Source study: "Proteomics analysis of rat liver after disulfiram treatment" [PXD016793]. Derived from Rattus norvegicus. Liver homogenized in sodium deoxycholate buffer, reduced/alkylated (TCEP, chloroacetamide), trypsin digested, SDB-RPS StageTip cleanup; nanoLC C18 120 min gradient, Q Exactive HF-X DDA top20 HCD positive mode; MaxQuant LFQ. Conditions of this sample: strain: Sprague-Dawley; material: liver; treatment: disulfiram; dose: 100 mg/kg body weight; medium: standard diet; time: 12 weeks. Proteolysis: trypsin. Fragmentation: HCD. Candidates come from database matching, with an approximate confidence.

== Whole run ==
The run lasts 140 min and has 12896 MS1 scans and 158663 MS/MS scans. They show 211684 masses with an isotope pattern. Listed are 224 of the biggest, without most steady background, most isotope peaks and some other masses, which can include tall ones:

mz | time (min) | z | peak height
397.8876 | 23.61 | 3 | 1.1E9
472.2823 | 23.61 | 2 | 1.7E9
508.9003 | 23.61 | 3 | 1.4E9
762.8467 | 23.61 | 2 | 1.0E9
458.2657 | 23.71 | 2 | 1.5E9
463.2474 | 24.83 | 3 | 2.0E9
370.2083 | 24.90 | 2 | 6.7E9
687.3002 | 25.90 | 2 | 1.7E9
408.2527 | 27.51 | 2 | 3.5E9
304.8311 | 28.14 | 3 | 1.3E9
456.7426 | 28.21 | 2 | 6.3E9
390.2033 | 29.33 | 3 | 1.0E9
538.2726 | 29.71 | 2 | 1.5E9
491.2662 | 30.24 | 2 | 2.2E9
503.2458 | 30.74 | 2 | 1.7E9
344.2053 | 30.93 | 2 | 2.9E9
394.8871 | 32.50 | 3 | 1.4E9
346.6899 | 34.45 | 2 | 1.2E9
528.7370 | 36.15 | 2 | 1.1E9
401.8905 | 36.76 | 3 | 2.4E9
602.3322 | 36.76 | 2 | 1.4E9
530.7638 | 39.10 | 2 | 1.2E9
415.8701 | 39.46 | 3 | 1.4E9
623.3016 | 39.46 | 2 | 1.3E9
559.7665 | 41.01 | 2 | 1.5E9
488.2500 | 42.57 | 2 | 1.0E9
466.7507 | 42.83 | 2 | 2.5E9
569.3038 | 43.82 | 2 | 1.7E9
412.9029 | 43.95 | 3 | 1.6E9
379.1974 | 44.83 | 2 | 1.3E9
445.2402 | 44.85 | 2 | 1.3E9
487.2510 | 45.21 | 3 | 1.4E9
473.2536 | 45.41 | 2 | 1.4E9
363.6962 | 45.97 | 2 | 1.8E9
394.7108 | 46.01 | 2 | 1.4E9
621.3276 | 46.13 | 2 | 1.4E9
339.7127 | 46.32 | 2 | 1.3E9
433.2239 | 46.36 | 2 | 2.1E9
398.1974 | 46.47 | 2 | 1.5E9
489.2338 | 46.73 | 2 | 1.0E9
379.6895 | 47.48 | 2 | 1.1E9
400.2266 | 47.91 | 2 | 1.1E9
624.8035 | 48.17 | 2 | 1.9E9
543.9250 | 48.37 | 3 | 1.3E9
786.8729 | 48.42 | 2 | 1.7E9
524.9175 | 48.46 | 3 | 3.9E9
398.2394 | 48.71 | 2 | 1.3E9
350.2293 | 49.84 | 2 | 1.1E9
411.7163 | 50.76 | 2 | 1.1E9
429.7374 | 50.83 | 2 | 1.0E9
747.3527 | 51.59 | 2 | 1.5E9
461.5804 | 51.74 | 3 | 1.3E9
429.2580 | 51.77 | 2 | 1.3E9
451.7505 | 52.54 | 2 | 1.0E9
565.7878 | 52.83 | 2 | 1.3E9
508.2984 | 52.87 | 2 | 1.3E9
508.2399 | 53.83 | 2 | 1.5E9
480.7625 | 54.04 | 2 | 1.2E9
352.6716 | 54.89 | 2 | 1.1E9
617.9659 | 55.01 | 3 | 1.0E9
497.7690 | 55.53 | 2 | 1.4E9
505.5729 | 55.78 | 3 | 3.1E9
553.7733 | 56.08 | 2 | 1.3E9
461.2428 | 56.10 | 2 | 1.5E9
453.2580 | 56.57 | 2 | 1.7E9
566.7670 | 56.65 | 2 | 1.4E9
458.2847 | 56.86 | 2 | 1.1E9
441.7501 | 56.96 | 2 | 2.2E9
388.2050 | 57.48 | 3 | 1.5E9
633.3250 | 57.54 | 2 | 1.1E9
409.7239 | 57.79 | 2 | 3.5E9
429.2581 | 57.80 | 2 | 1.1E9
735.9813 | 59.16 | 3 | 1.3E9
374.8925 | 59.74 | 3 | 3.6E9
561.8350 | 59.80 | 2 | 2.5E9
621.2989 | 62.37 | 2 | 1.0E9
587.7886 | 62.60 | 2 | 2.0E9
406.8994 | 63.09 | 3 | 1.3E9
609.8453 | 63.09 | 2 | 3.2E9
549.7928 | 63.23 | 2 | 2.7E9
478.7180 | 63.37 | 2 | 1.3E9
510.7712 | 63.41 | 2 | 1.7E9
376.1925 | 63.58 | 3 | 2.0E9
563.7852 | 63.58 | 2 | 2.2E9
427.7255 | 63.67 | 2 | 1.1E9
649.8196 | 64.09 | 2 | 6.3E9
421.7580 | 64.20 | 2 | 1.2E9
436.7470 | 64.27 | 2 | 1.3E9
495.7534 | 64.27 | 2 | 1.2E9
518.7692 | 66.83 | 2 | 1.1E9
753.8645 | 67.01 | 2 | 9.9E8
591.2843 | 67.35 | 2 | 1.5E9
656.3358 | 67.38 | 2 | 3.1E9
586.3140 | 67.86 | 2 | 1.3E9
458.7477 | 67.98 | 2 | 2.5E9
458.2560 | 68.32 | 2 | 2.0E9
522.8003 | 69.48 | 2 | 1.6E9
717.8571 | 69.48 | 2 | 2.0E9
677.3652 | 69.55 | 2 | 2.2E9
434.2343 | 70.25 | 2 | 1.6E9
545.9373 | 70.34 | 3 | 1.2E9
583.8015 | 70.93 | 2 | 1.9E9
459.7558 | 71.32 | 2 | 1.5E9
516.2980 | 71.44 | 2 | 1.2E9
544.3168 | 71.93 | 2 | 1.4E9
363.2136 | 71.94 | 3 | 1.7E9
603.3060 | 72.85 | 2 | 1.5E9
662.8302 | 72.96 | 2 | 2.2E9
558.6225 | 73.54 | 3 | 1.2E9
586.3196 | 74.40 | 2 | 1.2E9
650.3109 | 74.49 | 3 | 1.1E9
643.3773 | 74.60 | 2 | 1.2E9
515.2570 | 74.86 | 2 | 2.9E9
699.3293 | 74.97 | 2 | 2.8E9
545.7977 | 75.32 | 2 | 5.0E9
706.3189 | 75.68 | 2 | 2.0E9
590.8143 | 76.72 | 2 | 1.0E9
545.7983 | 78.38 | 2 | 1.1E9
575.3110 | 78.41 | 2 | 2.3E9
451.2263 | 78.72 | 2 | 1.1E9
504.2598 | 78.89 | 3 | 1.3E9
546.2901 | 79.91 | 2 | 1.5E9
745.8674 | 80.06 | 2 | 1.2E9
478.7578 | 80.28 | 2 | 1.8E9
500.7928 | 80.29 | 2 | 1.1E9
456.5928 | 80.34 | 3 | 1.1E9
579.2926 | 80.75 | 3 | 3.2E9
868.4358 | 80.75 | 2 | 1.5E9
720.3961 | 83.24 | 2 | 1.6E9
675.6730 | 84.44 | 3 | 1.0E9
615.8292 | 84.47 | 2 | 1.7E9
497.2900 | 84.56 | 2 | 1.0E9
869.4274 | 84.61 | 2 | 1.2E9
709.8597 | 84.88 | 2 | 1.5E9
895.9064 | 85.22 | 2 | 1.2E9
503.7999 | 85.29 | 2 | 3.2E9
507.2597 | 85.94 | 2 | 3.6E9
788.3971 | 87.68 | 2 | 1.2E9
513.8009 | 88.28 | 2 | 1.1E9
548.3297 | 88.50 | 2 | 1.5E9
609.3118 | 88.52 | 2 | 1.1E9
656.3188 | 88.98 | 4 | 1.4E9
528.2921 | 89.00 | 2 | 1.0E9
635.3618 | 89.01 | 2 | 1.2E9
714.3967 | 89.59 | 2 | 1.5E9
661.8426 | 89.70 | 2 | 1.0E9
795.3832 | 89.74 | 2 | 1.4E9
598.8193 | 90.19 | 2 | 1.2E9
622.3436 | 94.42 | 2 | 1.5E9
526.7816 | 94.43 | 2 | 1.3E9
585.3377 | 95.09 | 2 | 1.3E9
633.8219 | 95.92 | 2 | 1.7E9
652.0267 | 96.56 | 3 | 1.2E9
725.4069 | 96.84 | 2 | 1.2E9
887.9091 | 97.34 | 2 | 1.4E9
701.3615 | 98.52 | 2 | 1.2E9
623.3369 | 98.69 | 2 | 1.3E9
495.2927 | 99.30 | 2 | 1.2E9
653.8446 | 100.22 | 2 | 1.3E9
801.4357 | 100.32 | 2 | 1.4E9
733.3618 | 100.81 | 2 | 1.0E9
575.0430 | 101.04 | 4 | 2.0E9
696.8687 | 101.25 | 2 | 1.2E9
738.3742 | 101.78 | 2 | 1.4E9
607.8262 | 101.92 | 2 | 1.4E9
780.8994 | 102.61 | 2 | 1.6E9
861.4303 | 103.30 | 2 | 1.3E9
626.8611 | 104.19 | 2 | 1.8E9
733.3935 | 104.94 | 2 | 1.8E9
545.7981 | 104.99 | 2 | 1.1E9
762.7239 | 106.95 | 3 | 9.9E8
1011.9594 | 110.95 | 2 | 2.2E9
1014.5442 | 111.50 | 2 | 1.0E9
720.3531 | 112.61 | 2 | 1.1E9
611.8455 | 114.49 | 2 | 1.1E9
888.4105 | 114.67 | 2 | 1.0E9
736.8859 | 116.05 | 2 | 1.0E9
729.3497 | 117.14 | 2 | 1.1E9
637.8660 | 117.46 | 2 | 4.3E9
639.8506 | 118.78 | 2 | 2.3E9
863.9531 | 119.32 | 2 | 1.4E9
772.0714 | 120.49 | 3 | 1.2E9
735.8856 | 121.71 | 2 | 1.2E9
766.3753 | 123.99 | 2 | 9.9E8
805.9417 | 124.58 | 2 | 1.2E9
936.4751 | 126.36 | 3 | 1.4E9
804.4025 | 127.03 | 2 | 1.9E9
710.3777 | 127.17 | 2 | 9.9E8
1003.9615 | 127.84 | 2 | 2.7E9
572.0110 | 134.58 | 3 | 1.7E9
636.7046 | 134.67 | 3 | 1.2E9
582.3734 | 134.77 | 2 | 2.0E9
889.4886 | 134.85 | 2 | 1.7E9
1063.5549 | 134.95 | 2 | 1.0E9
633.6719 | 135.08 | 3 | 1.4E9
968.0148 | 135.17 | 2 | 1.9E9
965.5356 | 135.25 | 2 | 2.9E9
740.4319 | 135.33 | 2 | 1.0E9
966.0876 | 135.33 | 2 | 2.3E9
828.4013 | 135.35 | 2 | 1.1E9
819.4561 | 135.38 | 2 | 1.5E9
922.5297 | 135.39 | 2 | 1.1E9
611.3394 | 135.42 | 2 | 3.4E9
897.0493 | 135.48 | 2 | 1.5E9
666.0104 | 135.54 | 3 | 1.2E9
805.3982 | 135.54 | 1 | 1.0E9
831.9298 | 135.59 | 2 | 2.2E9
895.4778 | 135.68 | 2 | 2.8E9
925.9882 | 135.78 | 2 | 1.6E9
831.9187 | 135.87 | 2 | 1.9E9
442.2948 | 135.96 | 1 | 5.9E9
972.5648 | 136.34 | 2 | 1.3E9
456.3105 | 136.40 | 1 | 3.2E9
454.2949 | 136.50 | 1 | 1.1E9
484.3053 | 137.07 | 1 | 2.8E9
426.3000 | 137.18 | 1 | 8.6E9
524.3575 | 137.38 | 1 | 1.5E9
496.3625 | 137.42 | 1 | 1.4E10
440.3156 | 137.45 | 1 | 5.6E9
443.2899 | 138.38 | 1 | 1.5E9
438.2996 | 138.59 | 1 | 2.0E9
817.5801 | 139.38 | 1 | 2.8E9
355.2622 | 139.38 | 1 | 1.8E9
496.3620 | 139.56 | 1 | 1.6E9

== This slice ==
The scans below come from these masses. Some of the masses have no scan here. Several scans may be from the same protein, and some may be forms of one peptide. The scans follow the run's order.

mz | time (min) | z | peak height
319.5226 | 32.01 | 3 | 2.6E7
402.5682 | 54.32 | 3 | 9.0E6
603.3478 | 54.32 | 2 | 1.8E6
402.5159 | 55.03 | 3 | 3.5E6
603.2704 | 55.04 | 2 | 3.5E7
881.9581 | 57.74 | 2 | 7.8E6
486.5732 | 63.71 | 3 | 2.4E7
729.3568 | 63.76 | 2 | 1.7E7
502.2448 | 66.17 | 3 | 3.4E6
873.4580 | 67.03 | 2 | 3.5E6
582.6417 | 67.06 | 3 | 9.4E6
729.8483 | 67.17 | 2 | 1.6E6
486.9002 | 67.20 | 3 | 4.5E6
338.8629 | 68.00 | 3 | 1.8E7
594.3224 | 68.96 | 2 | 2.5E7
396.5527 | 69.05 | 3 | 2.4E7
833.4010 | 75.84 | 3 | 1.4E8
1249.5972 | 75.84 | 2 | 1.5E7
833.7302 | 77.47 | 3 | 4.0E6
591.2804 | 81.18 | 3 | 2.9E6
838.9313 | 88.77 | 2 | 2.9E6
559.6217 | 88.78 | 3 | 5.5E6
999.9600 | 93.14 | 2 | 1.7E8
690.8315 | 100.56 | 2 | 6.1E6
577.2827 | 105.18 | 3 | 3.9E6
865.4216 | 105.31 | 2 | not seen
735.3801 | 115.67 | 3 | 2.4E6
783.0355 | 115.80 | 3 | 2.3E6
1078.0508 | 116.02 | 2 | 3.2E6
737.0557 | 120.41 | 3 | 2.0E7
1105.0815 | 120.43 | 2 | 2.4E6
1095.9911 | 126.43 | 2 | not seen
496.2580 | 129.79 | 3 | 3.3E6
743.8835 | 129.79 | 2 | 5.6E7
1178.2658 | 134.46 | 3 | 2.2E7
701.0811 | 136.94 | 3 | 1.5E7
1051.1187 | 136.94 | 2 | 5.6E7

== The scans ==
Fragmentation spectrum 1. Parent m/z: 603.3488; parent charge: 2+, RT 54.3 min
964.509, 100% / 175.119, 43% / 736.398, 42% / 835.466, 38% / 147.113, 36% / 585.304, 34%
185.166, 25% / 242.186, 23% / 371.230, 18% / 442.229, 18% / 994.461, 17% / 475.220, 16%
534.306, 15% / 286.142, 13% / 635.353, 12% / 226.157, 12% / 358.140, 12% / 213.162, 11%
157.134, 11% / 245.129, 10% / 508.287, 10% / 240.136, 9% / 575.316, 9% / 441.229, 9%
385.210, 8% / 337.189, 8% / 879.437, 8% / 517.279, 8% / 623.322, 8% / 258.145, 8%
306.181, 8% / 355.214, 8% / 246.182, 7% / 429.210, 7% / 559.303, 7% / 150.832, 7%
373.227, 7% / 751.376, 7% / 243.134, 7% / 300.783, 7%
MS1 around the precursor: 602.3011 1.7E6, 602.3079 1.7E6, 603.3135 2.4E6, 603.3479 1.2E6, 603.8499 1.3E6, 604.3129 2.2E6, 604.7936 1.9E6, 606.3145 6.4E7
Call: IKEVTTPYVR 0.99
Protein: Serine protease inhibitor A3L (Serpina3l, P05544) (or a close relative)
Explained peaks: 175.119 is y1, 240.136 is KE-18 internal, 242.186 is b2, 258.145 is KE internal, 371.230 is b3, 517.279 is y4-17, 534.306 is y4, 635.353 is y5, 736.398 is y6, 835.466 is y7, 964.509 is y8

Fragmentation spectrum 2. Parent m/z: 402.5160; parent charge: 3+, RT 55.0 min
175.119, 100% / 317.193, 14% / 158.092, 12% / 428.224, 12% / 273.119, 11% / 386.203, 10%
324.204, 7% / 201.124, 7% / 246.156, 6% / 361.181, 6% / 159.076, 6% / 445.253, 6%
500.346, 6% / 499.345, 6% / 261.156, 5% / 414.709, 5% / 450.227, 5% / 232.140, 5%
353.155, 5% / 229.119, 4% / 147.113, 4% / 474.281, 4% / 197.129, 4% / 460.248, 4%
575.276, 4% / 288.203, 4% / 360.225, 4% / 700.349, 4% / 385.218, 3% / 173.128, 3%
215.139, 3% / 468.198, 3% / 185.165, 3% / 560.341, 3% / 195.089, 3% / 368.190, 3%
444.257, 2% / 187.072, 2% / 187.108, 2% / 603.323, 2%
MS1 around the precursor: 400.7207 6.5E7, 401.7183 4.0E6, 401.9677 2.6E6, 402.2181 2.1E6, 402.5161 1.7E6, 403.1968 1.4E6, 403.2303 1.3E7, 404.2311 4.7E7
Call: HGWSYDVEGR 0.99
Protein: NADH dehydrogenase [ubiquinone] iron-sulfur protein 4, mitochondrial (Ndufs4, Q5XIF3)
Explained peaks: 158.092 is y1-17, 159.076 is EG-28 internal, 175.119 is y1, 187.072 is EG internal, 195.089 is b2, 201.124 is VE-28 internal, 229.119 is VE internal, 232.140 is y2, 361.181 is y3, 460.248 is y4, 468.198 is b4, 575.276 is y5
Another precursor seems to contribute: TNHPLHQAFLQAAR, charge 4, m/z 401.72; its peaks: 246.156 is y2, 317.193 is y3, 353.155 is b3, 445.253 is y4, 700.349 is b6

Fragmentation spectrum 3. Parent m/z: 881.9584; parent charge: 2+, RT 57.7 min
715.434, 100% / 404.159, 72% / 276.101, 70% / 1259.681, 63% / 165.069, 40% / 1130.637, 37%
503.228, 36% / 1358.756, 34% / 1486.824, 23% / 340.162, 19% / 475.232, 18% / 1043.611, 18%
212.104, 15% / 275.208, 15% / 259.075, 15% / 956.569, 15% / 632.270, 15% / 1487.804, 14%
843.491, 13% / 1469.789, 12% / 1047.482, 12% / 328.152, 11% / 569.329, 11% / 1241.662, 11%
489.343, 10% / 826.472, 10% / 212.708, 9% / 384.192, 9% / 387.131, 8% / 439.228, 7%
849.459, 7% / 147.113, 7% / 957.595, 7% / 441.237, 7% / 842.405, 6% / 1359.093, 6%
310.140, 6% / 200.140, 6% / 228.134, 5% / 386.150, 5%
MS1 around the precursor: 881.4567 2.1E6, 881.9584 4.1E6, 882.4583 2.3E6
Call: M[Oxidation]QQVESSLQPETLKK isolated at M+1 0.99
Protein: Serine protease inhibitor A3L (Serpina3l, P05544) (or a close relative)
Explained peaks: 147.113 is y1, 200.140 is QV-28 internal, 212.104 is b2-64, 228.134 is QV internal, 259.075 is b2-17, 275.208 is y2, 276.101 is b2, 310.140 is PET-18 internal, 328.152 is PET internal, 340.162 is b3-64, 386.150 is b3-18, 387.131 is b3-17, 404.159 is b3, 439.228 is b4-64, 441.237 is PETL internal, 475.232 is a4, 489.343 is y4, 503.228 is b4, 569.329 is PETLK internal, 632.270 is b5, 715.434 is y6, 826.472 is y7-17, 843.491 is y7, 849.459 is precursor-64^2, 956.569 is y8, 1043.611 is y9, 1047.482 is b9, 1130.637 is y10, 1241.662 is y11-18, 1259.681 is y11, 1358.756 is y12, 1469.789 is y13-17, 1486.824 is y13

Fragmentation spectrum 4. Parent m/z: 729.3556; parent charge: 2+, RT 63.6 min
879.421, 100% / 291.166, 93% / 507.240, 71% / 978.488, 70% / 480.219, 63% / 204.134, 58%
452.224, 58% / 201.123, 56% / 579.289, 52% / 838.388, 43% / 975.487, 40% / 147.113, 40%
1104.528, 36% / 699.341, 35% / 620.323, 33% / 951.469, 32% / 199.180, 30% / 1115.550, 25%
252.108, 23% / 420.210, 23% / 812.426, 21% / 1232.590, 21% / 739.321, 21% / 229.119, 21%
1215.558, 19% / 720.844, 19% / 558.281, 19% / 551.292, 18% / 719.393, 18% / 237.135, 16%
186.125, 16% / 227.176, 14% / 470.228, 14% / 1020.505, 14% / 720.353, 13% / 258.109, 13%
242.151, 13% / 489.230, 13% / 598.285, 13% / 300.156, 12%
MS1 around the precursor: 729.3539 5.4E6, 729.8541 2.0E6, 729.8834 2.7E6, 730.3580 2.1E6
Call: DLNHVC[Carbamidomethyl]VISESGK 0.99
Protein: Hypoxanthine-guanine phosphoribosyltransferase (Hprt1, P27605)
Explained peaks: 147.113 is y1, 186.125 is y2-18, 201.123 is a2, 204.134 is y2, 229.119 is b2, 237.135 is HV internal, 252.108 is NH internal, 291.166 is y3, 420.210 is y4, 452.224 is a4, 480.219 is b4, 489.230 is y5-18, 507.240 is y5, 551.292 is a5, 558.281 is y10^2, 579.289 is b5, 620.323 is y6, 719.393 is y7, 720.353 is precursor-18^2, 720.844 is precursor-17^2, 739.321 is b6, 838.388 is b7, 879.421 is y8, 951.469 is b8, 978.488 is y9, 1020.505 is b9-18, 1115.550 is y10
Another precursor seems to contribute: ILQEYITQEGHK, charge 2, m/z 729.88; its peaks: 227.176 is b2, 699.341 is y6, 812.426 is y7, 975.487 is y8, 1104.528 is y9, 1232.590 is y10

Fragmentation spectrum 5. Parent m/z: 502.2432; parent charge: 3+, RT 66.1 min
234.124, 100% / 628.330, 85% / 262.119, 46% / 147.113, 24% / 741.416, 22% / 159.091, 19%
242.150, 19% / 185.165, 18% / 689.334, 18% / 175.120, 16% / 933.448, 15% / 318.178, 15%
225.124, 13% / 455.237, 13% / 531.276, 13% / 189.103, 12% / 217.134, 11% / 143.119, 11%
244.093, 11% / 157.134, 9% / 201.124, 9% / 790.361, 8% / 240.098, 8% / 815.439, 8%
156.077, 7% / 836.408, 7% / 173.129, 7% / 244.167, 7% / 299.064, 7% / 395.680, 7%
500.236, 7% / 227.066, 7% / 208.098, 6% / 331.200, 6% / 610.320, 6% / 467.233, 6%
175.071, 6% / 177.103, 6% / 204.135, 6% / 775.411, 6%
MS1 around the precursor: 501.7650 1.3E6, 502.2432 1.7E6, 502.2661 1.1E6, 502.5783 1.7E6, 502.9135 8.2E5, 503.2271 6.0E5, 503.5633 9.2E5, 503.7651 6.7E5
Call: LQQDSPFSFHGNK 0.99
Protein: Nuclear pore complex protein Nup50 (Nup50, O08587)
Explained peaks: 147.113 is y1, 225.124 is b2-17, 242.150 is b2, 318.178 is y3, 455.237 is y4, 467.233 is y8^2, 689.334 is y6, 836.408 is y7, 933.448 is y8

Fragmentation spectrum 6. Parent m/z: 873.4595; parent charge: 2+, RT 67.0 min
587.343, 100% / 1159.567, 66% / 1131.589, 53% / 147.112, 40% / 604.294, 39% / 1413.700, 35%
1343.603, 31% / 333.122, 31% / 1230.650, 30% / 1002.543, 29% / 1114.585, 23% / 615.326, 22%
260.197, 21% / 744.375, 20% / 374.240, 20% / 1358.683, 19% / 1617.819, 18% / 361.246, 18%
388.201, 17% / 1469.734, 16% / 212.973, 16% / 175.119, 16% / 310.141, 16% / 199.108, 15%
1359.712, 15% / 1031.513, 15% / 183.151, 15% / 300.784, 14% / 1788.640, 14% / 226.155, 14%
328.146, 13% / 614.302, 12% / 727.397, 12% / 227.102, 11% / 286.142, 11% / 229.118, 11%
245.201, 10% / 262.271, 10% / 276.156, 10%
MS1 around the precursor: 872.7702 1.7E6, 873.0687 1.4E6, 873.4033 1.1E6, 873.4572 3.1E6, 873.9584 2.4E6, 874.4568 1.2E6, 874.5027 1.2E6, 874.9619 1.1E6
Call: KMQQVESSLQPETLK 0.99
Protein: Serine protease inhibitor A3L (Serpina3l, P05544) (or a close relative)
Explained peaks: 147.112 is y1, 199.108 is PE-28 internal, 227.102 is PE internal, 229.118 is VE internal, 260.197 is y2, 361.246 is y3, 388.201 is b3, 587.343 is y5, 615.326 is b5, 744.375 is b6, 1002.543 is y9, 1031.513 is b9, 1131.589 is y10, 1159.567 is b10, 1230.650 is y11, 1469.734 is y13-17, 1617.819 is y14

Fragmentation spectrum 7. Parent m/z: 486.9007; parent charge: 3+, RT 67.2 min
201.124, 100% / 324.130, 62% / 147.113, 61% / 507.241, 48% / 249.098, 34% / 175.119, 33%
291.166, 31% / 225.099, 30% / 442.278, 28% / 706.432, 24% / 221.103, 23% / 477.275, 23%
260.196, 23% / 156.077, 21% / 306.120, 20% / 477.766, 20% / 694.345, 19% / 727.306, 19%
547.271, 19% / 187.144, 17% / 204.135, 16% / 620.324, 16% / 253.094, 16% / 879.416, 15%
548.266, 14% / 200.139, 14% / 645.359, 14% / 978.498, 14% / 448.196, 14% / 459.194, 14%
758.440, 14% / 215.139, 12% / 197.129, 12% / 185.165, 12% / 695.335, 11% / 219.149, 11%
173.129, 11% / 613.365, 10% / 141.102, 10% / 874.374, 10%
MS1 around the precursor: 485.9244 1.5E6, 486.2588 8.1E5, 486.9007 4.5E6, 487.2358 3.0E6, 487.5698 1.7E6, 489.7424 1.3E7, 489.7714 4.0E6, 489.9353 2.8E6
Compared with scan 4, this peptide measures about 0.98 Da heavier. Shared peaks include scan 4's y1, y2, y3, y5, y6, y8 and y9.
Call: DLN[Deamidated]HVC[Carbamidomethyl]VISESGK 0.90
Protein: Hypoxanthine-guanine phosphoribosyltransferase (Hprt1, P27605)
Explained peaks: 147.113 is y1, 201.124 is a2, 204.135 is y2, 291.166 is y3, 507.241 is y5, 620.324 is y6, 879.416 is y8, 978.498 is y9

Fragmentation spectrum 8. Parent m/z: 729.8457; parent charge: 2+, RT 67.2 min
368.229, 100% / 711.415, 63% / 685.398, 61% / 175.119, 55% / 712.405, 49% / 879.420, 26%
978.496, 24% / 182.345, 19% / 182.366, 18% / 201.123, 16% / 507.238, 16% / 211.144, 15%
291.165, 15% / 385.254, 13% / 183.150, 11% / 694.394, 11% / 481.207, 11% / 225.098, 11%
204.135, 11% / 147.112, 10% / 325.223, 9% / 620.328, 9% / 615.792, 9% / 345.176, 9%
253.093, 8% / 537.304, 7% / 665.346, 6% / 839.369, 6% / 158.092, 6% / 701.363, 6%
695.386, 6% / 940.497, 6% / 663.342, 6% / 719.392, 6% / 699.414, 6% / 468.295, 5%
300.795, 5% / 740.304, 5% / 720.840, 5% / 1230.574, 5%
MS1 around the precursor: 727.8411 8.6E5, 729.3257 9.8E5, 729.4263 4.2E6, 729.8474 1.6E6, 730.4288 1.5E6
Same neutral mass as scan 7, at another charge and at about the same time. Recurring here: that scan's y1, y2, y3, y5, y6, y8 and y9.
Call: DLN[Deamidated]HVC[Carbamidomethyl]VISESGK 0.98
Protein: Hypoxanthine-guanine phosphoribosyltransferase (Hprt1, P27605)
Explained peaks: 147.112 is y1, 201.123 is a2, 204.135 is y2, 291.165 is y3, 481.207 is b4, 507.238 is y5, 615.792 is y11^2, 620.328 is y6, 719.392 is y7, 720.840 is precursor-18^2, 740.304 is b6, 839.369 is b7, 879.420 is y8, 978.496 is y9, 1230.574 is y11

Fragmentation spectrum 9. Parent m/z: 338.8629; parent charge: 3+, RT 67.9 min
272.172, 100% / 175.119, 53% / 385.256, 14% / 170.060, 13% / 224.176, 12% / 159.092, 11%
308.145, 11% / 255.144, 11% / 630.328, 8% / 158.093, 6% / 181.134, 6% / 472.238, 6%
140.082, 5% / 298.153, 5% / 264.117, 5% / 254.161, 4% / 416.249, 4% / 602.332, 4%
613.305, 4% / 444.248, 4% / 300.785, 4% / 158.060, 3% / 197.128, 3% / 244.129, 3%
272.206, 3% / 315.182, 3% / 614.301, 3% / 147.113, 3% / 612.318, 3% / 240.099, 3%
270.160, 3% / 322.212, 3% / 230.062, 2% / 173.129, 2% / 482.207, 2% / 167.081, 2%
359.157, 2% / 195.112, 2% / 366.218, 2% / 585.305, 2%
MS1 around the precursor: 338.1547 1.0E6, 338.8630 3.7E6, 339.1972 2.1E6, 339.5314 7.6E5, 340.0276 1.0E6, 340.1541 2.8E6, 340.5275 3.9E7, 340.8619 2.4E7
Call: WKDSLIPR 0.98
Protein: Serine protease inhibitor A3L (Serpina3l, P05544)
Explained peaks: 158.093 is b2^2, 159.092 is immonium W, 175.119 is y1, 244.129 is KD internal, 254.161 is y2-18, 255.144 is y2-17, 272.172 is y2, 298.153 is b2-17, 315.182 is b2, 385.256 is y3, 444.248 is KDSL internal, 602.332 is a5, 612.318 is b5-18, 630.328 is b5

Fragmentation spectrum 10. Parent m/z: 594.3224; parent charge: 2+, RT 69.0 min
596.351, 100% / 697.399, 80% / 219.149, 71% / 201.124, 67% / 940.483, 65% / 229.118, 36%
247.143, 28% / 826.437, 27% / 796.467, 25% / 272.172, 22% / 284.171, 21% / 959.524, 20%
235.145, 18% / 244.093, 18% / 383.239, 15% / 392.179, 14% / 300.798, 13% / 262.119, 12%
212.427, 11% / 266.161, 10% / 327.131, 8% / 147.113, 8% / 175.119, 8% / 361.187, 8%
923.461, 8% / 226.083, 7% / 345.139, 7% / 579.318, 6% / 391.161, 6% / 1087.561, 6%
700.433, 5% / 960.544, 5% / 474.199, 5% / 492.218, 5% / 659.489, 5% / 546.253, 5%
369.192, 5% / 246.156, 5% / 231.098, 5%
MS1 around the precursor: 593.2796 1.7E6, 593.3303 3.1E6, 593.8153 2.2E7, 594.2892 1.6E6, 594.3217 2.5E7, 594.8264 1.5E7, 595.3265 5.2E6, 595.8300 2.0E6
Call: DLYVSQVVHK 0.99
Protein: Serine protease inhibitor A3L (Serpina3l, P05544) (or a close relative)
Explained peaks: 147.113 is y1, 201.124 is a2, 229.118 is b2, 266.161 is y2-18, 284.171 is y2, 383.239 is y3, 392.179 is b3, 697.399 is y6, 796.467 is y7, 959.524 is y8
Another precursor seems to contribute: VFNETPINPR, charge 2, m/z 593.82; its peaks: 175.119 is y1, 247.143 is b2, 272.172 is y2, 361.187 is b3, 596.351 is y5, 826.437 is y7, 940.483 is y8

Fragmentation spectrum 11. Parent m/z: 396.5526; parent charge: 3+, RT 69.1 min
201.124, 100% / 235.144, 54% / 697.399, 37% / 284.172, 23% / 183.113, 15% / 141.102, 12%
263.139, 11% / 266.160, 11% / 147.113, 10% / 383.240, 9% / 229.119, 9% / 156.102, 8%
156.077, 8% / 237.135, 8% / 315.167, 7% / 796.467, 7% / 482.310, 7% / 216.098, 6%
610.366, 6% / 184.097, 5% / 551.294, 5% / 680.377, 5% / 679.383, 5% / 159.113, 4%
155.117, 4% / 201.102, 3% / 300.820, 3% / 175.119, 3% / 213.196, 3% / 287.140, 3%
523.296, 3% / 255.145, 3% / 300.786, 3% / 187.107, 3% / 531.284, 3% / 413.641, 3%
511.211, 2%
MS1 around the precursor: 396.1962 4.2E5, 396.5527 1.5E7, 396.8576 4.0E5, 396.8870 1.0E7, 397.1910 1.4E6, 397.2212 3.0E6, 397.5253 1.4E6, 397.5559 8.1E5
The same neutral mass as scan 10, at another charge and at about the same time. The peaks in common include scan 10's b2, y1, y2, y3, y6 and y7.
Call: DLYVSQVVHK 0.99
Protein: Serine protease inhibitor A3L (Serpina3l, P05544) (or a close relative)
Explained peaks: 147.113 is y1, 159.113 is VS-28 internal, 187.107 is VS internal, 201.124 is a2, 216.098 is SQ internal, 229.119 is b2, 235.144 is YV-28 internal, 237.135 is VH internal, 263.139 is YV internal, 266.160 is y2-18, 284.172 is y2, 315.167 is VSQ internal, 383.240 is y3, 482.310 is y4, 610.366 is y5, 679.383 is y6-18, 680.377 is y6-17, 697.399 is y6, 796.467 is y7

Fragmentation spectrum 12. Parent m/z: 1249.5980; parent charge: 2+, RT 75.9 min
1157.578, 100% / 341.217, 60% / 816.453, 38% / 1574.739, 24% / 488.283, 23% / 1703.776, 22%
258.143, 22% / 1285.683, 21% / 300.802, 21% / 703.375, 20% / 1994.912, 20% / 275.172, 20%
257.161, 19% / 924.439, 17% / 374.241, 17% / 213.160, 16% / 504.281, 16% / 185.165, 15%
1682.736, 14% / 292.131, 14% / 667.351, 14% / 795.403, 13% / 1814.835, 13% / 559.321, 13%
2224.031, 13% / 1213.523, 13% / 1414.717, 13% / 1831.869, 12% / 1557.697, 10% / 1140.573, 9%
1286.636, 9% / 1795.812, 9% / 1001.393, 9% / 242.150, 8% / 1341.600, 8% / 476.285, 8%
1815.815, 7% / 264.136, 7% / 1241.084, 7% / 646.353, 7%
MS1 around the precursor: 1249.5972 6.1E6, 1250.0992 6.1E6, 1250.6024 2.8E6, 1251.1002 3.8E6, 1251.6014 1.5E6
Call: VLQYYQEC[Carbamidomethyl]EKPEDLGSANVQK 0.99
Protein: Mitochondrial carrier 2 (Mtch2, A0A0G2K459)
Explained peaks: 185.165 is a2, 213.160 is b2, 242.150 is LQ internal, 257.161 is y2-18, 258.143 is y2-17, 264.136 is QY-28 internal, 275.172 is y2, 292.131 is QY internal, 341.217 is b3, 374.241 is y3, 476.285 is a4, 488.283 is y4, 504.281 is b4, 559.321 is y5, 646.353 is y6, 667.351 is b5, 703.375 is y7, 795.403 is b6, 816.453 is y8, 924.439 is b7, 1140.573 is y11-17, 1157.578 is y11, 1213.523 is b9, 1241.084 is precursor-17^2, 1285.683 is y12, 1341.600 is b10, 1414.717 is y13, 1557.697 is y14-17, 1574.739 is y14, 1682.736 is b13, 1703.776 is y15, 1795.812 is b14, 1814.835 is y16-17, 1831.869 is y16, 1994.912 is y17, 2224.031 is b19

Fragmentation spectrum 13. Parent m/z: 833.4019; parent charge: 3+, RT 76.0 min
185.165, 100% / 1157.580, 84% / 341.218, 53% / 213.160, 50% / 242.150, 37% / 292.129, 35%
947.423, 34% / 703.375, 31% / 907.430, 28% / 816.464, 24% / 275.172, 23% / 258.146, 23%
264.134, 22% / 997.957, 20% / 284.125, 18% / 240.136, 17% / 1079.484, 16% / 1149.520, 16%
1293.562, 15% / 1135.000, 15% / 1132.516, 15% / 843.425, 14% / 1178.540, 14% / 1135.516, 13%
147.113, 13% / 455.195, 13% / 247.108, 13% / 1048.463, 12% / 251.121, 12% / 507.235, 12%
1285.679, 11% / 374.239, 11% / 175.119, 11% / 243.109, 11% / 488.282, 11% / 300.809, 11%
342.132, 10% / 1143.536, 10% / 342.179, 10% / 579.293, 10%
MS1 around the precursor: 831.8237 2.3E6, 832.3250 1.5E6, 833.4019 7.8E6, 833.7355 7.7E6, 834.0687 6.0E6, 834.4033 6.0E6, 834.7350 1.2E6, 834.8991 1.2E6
Same neutral mass as scan 12, in a different charge state and at about the same time. The peaks in common include scan 12's b3, y2, y3, y4, y7, y8, y11 and y12.
Call: VLQYYQEC[Carbamidomethyl]EKPEDLGSANVQK 0.99
Protein: Mitochondrial carrier 2 (Mtch2, A0A0G2K459)
Explained peaks: 147.113 is y1, 185.165 is a2, 213.160 is b2, 242.150 is LQ internal, 258.146 is y2-17, 264.134 is QY-28 internal, 275.172 is y2, 292.129 is QY internal, 341.218 is b3, 342.132 is PED internal, 342.179 is NVQ internal, 374.239 is y3, 455.195 is QYY internal, 488.282 is y4, 579.293 is y11^2, 703.375 is y7, 816.464 is y8, 907.430 is b7-17, 997.957 is y17^2, 1079.484 is y18^2, 1135.000 is y19-17^2, 1143.536 is y19^2, 1157.580 is y11, 1285.679 is y12

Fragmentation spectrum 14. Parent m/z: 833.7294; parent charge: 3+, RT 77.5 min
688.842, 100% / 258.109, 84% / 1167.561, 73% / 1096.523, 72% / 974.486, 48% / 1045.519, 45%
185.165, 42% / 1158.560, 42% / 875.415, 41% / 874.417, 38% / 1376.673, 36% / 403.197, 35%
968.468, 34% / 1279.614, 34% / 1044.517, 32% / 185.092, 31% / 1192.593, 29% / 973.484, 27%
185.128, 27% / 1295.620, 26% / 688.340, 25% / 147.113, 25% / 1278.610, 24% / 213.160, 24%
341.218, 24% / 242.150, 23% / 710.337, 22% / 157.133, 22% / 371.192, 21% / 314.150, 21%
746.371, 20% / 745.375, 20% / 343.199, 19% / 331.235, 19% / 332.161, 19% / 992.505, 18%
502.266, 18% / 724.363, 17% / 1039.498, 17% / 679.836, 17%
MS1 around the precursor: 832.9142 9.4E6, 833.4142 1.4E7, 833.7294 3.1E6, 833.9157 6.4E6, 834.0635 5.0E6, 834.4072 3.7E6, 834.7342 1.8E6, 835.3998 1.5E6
Call: VLQYYQEC[Carbamidomethyl]EKPEDLGSAN[Deamidated]VQK 0.30; alternatively VLQYYQEC[Carbamidomethyl]EKPEDLGSANVQ[Deamidated]K 0.20
Protein: Mitochondrial carrier 2 (Mtch2, A0A0G2K459), if the peptide is right
Explained peaks (top candidate): 147.113 is y1, 185.165 is a2, 213.160 is b2, 341.218 is b3, 1158.560 is y11

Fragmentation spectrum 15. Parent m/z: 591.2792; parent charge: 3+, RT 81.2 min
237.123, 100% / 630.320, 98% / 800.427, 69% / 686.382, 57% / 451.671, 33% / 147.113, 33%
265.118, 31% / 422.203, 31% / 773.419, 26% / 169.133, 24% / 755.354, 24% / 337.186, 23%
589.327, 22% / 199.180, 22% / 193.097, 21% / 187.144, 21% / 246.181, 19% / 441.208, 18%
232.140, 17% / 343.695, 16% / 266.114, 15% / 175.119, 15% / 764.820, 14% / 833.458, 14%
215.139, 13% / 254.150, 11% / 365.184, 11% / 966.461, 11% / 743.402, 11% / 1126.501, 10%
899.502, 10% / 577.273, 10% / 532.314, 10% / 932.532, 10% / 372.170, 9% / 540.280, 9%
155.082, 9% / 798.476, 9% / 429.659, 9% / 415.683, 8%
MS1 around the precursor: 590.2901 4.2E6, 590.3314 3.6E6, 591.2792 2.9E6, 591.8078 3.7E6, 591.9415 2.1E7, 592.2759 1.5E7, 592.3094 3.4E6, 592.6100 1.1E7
Call: LIESMADFDEETKDK isolated at M+1 0.30
Protein: 2-amino-3-carboxymuconate-6-semialdehyde decarboxylase (Acmsd, Q8R5M5), if the peptide is right
Explained peaks: 147.113 is y1, 199.180 is a2, 755.354 is b13^2, 1126.501 is y9

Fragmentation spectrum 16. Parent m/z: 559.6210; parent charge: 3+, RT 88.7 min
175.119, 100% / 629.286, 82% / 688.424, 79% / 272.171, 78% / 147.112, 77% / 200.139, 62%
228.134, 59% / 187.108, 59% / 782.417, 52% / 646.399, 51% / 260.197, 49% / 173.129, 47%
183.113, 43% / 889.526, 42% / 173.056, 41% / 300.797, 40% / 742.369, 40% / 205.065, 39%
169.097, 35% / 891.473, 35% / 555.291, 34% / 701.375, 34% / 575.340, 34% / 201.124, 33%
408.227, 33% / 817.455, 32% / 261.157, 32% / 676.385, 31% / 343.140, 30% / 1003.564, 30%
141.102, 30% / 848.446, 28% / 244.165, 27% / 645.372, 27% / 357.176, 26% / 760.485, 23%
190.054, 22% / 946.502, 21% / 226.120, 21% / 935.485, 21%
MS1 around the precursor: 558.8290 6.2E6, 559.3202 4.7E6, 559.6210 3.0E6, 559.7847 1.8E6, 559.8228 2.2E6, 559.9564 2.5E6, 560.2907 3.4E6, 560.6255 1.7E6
Call: VRDEELSC[Carbamidomethyl]SVLELK 0.90
Protein: Serine protease inhibitor A3L (Serpina3l, P05544) (or a close relative)
Explained peaks: 147.112 is y1, 260.197 is y2, 629.286 is b5, 688.424 is y6, 742.369 is b6, 848.446 is y7, 935.485 is y8

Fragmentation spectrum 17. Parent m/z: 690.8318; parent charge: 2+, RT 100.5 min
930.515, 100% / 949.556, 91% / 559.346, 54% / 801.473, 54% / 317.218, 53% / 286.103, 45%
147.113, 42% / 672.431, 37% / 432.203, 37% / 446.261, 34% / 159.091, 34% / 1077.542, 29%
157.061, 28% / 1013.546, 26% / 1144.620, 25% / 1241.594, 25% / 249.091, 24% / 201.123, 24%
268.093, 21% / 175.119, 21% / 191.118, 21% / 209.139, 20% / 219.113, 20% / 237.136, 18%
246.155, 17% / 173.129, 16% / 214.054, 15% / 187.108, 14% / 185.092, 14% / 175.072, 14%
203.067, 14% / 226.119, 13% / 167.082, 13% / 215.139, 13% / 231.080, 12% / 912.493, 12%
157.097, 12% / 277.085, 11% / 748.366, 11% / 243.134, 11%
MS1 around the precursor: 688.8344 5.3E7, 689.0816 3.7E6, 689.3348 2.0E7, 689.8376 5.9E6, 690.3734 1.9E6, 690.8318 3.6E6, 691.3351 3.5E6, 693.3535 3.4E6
Call: DSTM[Oxidation]EEILEGLK 0.99
Protein: Serine protease inhibitor A3L (Serpina3l, P05544)
Explained peaks: 147.113 is y1, 175.072 is a2, 203.067 is b2, 215.139 is EI-28 internal, 231.080 is TM[Oxidation]-18 internal, 243.134 is EI internal, 249.091 is TM[Oxidation] internal, 277.085 is M[Oxidation]E internal, 286.103 is b3-18, 317.218 is y3, 446.261 is y4, 559.346 is y5, 672.431 is y6, 801.473 is y7, 912.493 is y8-18, 930.515 is y8, 1013.546 is y9-64, 1077.542 is y9

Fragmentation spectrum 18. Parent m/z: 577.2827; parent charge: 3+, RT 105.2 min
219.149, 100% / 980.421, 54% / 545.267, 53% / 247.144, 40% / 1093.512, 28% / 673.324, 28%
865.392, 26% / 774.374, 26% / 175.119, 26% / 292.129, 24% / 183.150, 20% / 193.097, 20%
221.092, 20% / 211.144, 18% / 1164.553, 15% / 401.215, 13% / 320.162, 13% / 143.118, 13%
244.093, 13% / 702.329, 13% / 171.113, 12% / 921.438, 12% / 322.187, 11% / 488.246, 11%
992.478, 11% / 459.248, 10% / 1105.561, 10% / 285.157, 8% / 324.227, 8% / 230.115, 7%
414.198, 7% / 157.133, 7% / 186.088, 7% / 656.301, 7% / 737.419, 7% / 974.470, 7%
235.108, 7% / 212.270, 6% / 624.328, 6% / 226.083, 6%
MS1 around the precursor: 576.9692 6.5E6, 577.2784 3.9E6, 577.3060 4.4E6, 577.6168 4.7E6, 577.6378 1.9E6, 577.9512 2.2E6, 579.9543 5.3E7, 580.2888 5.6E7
Call: FVVGYALDYNEHFR 0.99
Protein: Hypoxanthine-guanine phosphoribosyltransferase (Hprt1, P27605)
Explained peaks: 175.119 is y1, 193.097 is GY-28 internal, 219.149 is a2, 221.092 is GY internal, 226.083 is NE-18 internal, 235.108 is YA internal, 244.093 is NE internal, 247.144 is b2, 292.129 is GYA internal, 320.162 is VGY internal, 322.187 is y2, 459.248 is y3, 702.329 is y5, 865.392 is y6, 980.421 is y7, 1093.512 is y8, 1164.553 is y9

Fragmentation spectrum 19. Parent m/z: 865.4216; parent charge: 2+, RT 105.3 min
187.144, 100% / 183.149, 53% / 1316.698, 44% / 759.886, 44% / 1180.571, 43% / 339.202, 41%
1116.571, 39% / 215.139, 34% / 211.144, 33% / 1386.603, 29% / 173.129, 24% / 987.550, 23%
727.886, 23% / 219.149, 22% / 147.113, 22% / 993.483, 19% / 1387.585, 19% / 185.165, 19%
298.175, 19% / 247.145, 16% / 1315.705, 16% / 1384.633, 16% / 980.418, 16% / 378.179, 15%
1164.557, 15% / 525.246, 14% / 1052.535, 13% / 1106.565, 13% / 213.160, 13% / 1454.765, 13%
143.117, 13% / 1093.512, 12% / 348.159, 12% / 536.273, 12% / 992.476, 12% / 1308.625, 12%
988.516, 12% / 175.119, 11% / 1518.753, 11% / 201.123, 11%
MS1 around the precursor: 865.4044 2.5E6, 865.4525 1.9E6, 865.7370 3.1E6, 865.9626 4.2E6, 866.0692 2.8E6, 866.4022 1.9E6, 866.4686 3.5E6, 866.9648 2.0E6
The same neutral mass as scan 18, in a different charge state and at about the same time. Recurring here: that scan's b2, y1, y7, y8 and y9.
Call: FVVGYALDYNEHFR 0.90
Protein: Hypoxanthine-guanine phosphoribosyltransferase (Hprt1, P27605)
Explained peaks: 175.119 is y1, 219.149 is a2, 247.145 is b2, 980.418 is y7, 1093.512 is y8, 1164.557 is y9, 1384.633 is y11

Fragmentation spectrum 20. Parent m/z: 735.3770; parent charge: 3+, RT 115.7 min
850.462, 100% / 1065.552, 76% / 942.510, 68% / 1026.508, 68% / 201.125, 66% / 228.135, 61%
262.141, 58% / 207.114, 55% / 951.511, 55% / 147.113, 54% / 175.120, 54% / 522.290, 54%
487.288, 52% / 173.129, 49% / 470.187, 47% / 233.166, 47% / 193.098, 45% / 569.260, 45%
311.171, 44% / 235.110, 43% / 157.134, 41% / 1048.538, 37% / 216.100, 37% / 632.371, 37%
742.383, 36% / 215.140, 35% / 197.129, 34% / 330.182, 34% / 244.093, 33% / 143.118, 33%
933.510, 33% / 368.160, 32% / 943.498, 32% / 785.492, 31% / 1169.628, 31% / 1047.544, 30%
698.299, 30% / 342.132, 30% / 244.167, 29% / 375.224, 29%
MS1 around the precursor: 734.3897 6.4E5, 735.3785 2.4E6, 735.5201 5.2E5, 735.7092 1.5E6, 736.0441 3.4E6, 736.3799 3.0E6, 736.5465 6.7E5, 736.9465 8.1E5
Call: LSQPEDQVEINTGSALFIDK 0.90
Protein: Serine protease inhibitor A3L (Serpina3l, P05544)
Explained peaks: 147.113 is y1, 173.129 is a2, 201.125 is b2, 216.100 is GSA internal, 262.141 is y2, 311.171 is b3-18, 342.132 is PED internal, 375.224 is y3, 470.187 is QPED internal, 522.290 is y4, 569.260 is PEDQV internal, 698.299 is PEDQVE internal, 850.462 is y8, 933.510 is y9-18, 951.511 is y9, 1047.544 is y10-18, 1048.538 is y10-17, 1065.552 is y10

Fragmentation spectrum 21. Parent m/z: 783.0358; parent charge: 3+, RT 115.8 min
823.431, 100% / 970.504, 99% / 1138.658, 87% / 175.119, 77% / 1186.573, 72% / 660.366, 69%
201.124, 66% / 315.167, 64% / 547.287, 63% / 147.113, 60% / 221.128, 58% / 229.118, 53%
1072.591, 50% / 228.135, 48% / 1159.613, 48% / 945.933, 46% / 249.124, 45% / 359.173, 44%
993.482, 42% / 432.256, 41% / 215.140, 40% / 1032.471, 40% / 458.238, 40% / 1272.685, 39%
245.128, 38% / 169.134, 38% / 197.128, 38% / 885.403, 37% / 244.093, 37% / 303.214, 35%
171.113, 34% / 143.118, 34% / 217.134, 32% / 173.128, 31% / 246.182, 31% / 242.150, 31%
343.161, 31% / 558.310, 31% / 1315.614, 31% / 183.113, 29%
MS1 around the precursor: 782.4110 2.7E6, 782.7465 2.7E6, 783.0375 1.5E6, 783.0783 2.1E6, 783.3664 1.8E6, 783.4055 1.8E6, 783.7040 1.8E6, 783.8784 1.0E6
Call: VPFNPNDTFESEFYLDEKR 0.99
Protein: Serine protease inhibitor A3L (Serpina3l, P05544) (or a close relative)
Explained peaks: 169.134 is a2, 175.119 is y1, 197.128 is b2, 201.124 is LD-28 internal, 217.134 is PF-28 internal, 221.128 is TF-28 internal, 229.118 is LD internal, 245.128 is PF internal, 249.124 is TF internal, 303.214 is y2, 359.173 is PFN internal, 432.256 is y3, 458.238 is b4, 547.287 is y4, 660.366 is y5, 823.431 is y6, 885.403 is b8, 970.504 is y7, 1032.471 is b9, 1186.573 is y9, 1315.614 is y10

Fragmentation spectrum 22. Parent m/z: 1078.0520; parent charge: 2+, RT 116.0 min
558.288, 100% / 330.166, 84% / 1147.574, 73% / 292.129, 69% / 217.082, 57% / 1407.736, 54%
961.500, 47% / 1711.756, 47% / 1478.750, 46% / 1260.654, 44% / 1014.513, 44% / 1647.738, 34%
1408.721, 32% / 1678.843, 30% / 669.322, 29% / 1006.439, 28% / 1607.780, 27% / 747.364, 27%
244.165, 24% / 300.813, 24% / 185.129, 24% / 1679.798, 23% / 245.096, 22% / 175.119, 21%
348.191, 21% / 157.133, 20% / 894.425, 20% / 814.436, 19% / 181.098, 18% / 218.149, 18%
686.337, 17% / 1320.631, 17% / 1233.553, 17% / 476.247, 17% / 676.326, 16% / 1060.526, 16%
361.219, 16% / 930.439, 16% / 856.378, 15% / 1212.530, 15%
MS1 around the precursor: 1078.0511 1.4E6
Call: ALYQAEAFIADFKQPNEAK isolated at M+1 0.99
Protein: Serine protease inhibitor A3L (Serpina3l, P05544)
Explained peaks: 157.133 is a2, 185.129 is b2, 218.149 is y2, 292.129 is YQ internal, 330.166 is y3-17, 348.191 is b3, 476.247 is b4, 558.288 is y5, 669.322 is y6-17, 676.326 is b6, 686.337 is y6, 747.364 is b7, 814.436 is y7, 894.425 is b8, 961.500 is y8, 1060.526 is b10-18, 1147.574 is y10, 1260.654 is y11, 1407.736 is y12, 1478.750 is y13, 1607.780 is y14, 1678.843 is y15

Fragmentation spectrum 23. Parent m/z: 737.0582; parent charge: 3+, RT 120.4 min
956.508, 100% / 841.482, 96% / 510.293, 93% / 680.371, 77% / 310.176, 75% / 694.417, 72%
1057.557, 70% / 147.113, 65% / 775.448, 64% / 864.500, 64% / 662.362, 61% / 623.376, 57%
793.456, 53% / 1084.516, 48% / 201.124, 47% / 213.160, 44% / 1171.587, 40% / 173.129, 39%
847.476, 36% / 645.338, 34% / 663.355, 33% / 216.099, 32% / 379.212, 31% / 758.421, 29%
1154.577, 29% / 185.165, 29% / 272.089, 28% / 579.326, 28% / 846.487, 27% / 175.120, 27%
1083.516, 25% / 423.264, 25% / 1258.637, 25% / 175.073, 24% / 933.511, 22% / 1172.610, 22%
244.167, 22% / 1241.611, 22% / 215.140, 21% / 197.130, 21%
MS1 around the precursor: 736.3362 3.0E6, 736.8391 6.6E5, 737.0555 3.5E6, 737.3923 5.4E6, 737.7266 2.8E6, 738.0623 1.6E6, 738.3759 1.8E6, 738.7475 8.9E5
Call: QLHSLTLASSNTDFALSLYK 0.99
Protein: Serine protease inhibitor A3L (Serpina3l, P05544)
Explained peaks: 147.113 is y1, 173.129 is SL-28 internal, 175.073 is SS internal, 197.130 is LT-18 internal, 201.124 is SL internal, 215.140 is LT internal, 216.099 is NT internal, 310.176 is y2, 379.212 is b3, 423.264 is y3, 510.293 is y4, 579.326 is b5, 623.376 is y5, 662.362 is b6-18, 680.371 is b6, 694.417 is y6, 775.448 is b7-18, 793.456 is b7, 841.482 is y7, 846.487 is b8-18, 847.476 is b8-17, 864.500 is b8, 933.511 is b9-18, 956.508 is y8, 1057.557 is y9, 1154.577 is y10-17, 1241.611 is y11-17, 1258.637 is y11

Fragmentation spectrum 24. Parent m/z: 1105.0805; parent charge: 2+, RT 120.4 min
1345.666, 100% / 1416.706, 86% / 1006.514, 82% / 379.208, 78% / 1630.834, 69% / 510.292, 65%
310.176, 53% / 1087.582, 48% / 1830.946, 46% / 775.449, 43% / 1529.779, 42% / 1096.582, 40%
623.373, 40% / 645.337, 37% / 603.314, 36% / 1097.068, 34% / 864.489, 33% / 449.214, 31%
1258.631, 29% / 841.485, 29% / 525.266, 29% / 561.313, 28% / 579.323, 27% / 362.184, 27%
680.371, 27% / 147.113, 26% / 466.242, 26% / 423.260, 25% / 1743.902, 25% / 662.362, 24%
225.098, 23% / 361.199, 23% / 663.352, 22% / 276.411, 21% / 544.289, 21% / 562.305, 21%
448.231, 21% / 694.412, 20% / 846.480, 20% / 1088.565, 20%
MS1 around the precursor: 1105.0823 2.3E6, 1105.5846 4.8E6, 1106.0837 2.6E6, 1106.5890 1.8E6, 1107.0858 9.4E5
The same neutral mass as scan 23, at another charge and at about the same time. Shared peaks include scan 23's y1, y2, y3, y4, y5, y6, y7 and y11.
Call: QLHSLTLASSNTDFALSLYK 0.99
Protein: Serine protease inhibitor A3L (Serpina3l, P05544)
Explained peaks: 147.113 is y1, 225.098 is HS internal, 310.176 is y2, 361.199 is b3-18, 362.184 is b3-17, 379.208 is b3, 423.260 is y3, 448.231 is b4-18, 449.214 is b4-17, 466.242 is b4, 510.292 is y4, 561.313 is b5-18, 579.323 is b5, 623.373 is y5, 662.362 is b6-18, 680.371 is b6, 694.412 is y6, 775.449 is b7-18, 841.485 is y7, 846.480 is b8-18, 864.489 is b8, 1258.631 is y11, 1345.666 is y12, 1416.706 is y13, 1529.779 is y14, 1630.834 is y15, 1743.902 is y16, 1830.946 is y17

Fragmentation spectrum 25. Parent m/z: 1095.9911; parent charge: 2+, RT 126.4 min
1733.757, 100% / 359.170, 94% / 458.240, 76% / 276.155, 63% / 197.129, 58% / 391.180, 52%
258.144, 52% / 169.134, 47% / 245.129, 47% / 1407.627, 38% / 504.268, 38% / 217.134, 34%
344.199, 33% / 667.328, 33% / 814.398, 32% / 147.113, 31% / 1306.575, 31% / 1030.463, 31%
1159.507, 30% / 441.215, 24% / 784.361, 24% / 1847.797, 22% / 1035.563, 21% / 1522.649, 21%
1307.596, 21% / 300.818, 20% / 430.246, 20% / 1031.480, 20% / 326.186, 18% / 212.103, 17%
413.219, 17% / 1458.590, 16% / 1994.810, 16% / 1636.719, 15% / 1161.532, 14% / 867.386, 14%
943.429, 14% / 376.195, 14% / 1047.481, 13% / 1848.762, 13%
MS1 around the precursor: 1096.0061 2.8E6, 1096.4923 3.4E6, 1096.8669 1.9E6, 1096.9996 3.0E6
Relative to scan 21, this peptide measures about 156.12 Da lighter. Recurring here: that scan's b2 and b4. Shifted by that mass: that scan's y6 to 667.328 (y5 here), y7 to 814.398 (y6 here), y9 to 1030.463 (y8 here), y10 to 1159.507 (y9 here).
Call: VPFNPNDTFESEFYLDEK 0.90
Protein: Serine protease inhibitor A3L (Serpina3l, P05544) (or a close relative)
Explained peaks: 147.113 is y1, 169.134 is a2, 197.129 is b2, 212.103 is NP internal, 217.134 is PF-28 internal, 245.129 is PF internal, 258.144 is y2-18, 276.155 is y2, 326.186 is b3-18, 344.199 is b3, 359.170 is PFN internal, 391.180 is y3, 430.246 is a4, 441.215 is b4-17, 458.240 is b4, 504.268 is y4, 667.328 is y5, 784.361 is b7, 814.398 is y6, 867.386 is y14^2, 943.429 is y7, 1030.463 is y8, 1159.507 is y9, 1161.532 is b10, 1306.575 is y10, 1407.627 is y11, 1522.649 is y12, 1636.719 is y13, 1733.757 is y14, 1847.797 is y15

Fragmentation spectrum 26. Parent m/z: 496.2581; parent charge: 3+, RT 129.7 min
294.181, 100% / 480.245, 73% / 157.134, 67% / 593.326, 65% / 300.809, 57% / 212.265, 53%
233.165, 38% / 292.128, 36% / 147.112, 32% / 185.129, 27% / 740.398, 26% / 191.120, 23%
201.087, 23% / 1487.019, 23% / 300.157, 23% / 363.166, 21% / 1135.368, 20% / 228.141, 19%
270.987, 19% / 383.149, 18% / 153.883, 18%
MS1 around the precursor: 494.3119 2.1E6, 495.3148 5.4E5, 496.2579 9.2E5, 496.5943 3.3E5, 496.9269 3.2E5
Call: ALYQAEAFIADFK 0.99
Protein: Serine protease inhibitor A3L (Serpina3l, P05544)
Explained peaks: 147.112 is y1, 157.134 is a2, 185.129 is b2, 201.087 is AE internal, 292.128 is YQ internal, 294.181 is y2, 300.157 is IAD internal, 363.166 is YQA internal, 480.245 is y4, 593.326 is y5, 740.398 is y6

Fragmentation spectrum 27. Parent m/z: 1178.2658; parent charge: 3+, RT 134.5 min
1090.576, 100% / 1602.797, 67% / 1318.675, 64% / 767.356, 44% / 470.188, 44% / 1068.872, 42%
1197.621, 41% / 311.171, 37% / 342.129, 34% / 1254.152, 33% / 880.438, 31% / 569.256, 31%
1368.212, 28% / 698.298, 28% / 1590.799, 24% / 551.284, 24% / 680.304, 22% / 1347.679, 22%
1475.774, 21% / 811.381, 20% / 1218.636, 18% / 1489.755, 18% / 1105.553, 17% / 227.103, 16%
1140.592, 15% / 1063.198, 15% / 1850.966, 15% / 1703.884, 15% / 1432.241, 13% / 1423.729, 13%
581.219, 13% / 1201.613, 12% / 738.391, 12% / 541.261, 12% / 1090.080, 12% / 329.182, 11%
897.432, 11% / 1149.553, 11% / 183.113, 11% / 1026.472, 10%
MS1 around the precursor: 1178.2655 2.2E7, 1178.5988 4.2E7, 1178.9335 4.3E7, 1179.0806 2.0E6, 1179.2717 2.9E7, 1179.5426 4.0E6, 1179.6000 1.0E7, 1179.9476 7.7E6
Relative to scan 20, this peptide measures about 1328.67 Da heavier. Shifted by that mass: scan 20's y1 to 1475.774 (y12 here), y2 to 1590.799 (y13 here), y3 to 1703.884 (y14 here), y4 to 1850.966 (y15 here).
Call: LSQPEDQVEINTGSALFIDKEQPILSEFQEK 0.99
Protein: Serine protease inhibitor A3L (Serpina3l, P05544)
Explained peaks: 183.113 is b2-18, 227.103 is PE internal, 311.171 is b3-18, 329.182 is b3, 342.129 is PED internal, 470.188 is QPED internal, 551.284 is y4, 569.256 is PEDQV internal, 698.298 is PEDQVE internal, 738.391 is y12^2, 767.356 is y6, 880.438 is y7, 897.432 is b8, 1026.472 is b9, 1068.872 is y28^3, 1090.576 is y9, 1140.592 is y20^2, 1149.553 is b21-17^2, 1197.621 is y21^2, 1201.613 is y10-17, 1218.636 is y10, 1254.152 is y22^2, 1318.675 is y23^2, 1347.679 is y11, 1368.212 is y24^2, 1423.729 is y25-17^2, 1432.241 is y25^2, 1475.774 is y12, 1489.755 is y26^2, 1590.799 is y13, 1602.797 is y28^2, 1703.884 is y14, 1850.966 is y15

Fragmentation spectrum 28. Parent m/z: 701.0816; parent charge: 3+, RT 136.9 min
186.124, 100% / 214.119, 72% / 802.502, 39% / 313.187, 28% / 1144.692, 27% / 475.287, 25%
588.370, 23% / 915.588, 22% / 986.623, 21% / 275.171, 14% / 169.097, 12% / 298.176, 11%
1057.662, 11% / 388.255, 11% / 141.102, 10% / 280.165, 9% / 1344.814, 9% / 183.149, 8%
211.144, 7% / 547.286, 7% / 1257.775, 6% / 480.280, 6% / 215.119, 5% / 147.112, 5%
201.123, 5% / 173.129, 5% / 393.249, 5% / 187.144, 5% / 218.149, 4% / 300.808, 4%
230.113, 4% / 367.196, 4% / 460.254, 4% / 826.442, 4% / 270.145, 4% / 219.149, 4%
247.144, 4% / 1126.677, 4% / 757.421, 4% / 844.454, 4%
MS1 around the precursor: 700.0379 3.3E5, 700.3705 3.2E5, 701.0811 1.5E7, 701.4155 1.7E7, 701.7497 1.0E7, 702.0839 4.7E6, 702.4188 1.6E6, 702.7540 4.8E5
Call: NVVFSPLSISAALTILSLGAK 0.99
Protein: Serine protease inhibitor A3L (Serpina3l, P05544)
Explained peaks: 147.112 is y1, 183.149 is PL-28 internal, 186.124 is a2, 201.123 is y2-17, 211.144 is PL internal, 214.119 is b2, 218.149 is y2, 219.149 is VF-28 internal, 230.113 is SAA internal, 247.144 is VF internal, 275.171 is y3, 280.165 is SPL-18 internal, 298.176 is SPL internal, 313.187 is b3, 388.255 is y4, 460.254 is b4, 475.287 is y5, 547.286 is b5, 588.370 is y6, 757.421 is b7, 802.502 is y8, 826.442 is b8-18, 844.454 is b8, 915.588 is y9, 986.623 is y10, 1057.662 is y11, 1126.677 is y12-18, 1144.692 is y12, 1257.775 is y13, 1344.814 is y14

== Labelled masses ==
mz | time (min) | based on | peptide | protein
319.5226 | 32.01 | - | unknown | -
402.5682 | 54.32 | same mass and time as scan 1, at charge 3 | IKEVTTPYVR | Serpina3l (or a close relative)
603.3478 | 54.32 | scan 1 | IKEVTTPYVR | Serpina3l (or a close relative)
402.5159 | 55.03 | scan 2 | HGWSYDVEGR | Ndufs4
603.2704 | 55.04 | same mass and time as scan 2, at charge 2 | HGWSYDVEGR | Ndufs4
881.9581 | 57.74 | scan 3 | M[Oxidation]QQVESSLQPETLKK isolated at M+1 | Serpina3l (or a close relative)
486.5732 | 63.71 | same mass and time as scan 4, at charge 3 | DLNHVC[Carbamidomethyl]VISESGK | Hprt1
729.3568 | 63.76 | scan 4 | DLNHVC[Carbamidomethyl]VISESGK | Hprt1
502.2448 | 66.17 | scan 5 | LQQDSPFSFHGNK | Nup50
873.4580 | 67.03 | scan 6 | KMQQVESSLQPETLK | Serpina3l (or a close relative)
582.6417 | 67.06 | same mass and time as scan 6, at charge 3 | KMQQVESSLQPETLK | Serpina3l (or a close relative)
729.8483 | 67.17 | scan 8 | DLN[Deamidated]HVC[Carbamidomethyl]VISESGK | Hprt1
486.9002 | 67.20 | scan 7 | DLN[Deamidated]HVC[Carbamidomethyl]VISESGK | Hprt1
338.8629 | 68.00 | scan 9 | WKDSLIPR | Serpina3l
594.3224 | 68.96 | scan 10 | DLYVSQVVHK | Serpina3l (or a close relative)
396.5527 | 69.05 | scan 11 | DLYVSQVVHK | Serpina3l (or a close relative)
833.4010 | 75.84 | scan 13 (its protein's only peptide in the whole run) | VLQYYQEC[Carbamidomethyl]EKPEDLGSANVQK | Mtch2 (rests on one peptide)
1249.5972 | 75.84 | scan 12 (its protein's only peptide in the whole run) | VLQYYQEC[Carbamidomethyl]EKPEDLGSANVQK | Mtch2 (rests on one peptide)
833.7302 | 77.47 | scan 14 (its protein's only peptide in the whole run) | VLQYYQEC[Carbamidomethyl]EKPEDLGSAN[Deamidated]VQK (only a guess) | Mtch2, if the peptide is right (rests on one peptide)
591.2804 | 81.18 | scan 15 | LIESMADFDEETKDK isolated at M+1 (only a guess) | Acmsd, if the peptide is right
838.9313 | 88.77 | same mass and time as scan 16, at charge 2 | VRDEELSC[Carbamidomethyl]SVLELK | Serpina3l (or a close relative)
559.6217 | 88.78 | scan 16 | VRDEELSC[Carbamidomethyl]SVLELK | Serpina3l (or a close relative)
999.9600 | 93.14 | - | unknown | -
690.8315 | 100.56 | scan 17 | DSTM[Oxidation]EEILEGLK | Serpina3l
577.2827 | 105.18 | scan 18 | FVVGYALDYNEHFR | Hprt1
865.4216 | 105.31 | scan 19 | FVVGYALDYNEHFR | Hprt1
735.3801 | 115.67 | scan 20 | LSQPEDQVEINTGSALFIDK | Serpina3l
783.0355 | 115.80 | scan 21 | VPFNPNDTFESEFYLDEKR | Serpina3l (or a close relative)
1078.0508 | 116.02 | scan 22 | ALYQAEAFIADFKQPNEAK isolated at M+1 | Serpina3l
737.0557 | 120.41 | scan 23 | QLHSLTLASSNTDFALSLYK | Serpina3l
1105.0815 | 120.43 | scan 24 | QLHSLTLASSNTDFALSLYK | Serpina3l
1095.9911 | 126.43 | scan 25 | VPFNPNDTFESEFYLDEK | Serpina3l (or a close relative)
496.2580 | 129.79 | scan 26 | ALYQAEAFIADFK | Serpina3l
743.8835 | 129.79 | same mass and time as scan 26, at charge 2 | ALYQAEAFIADFK | Serpina3l
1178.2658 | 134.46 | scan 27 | LSQPEDQVEINTGSALFIDKEQPILSEFQEK | Serpina3l
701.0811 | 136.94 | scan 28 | NVVFSPLSISAALTILSLGAK | Serpina3l
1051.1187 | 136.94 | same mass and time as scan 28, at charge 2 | NVVFSPLSISAALTILSLGAK | Serpina3l

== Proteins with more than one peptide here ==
- Scans 1, 3, 6, 9, 10, 11, 16, 17, 20, 21, 22, 23, 24, 25, 26, 27 and 28: 15 peptides of Serine protease inhibitor A3L (Serpina3l, P05544). These scans cover residues 39-58, 68-100, 122-152, 155-173, 215-233, 242-263, 279-302 and 347-356 of its 413 residues. 7 of the peptides could also come from a close relative.
- Scans 4, 7, 8, 18 and 19: 2 peptides of Hypoxanthine-guanine phosphoribosyltransferase (Hprt1, P27605). These scans cover residues 187-213 of its 218 residues.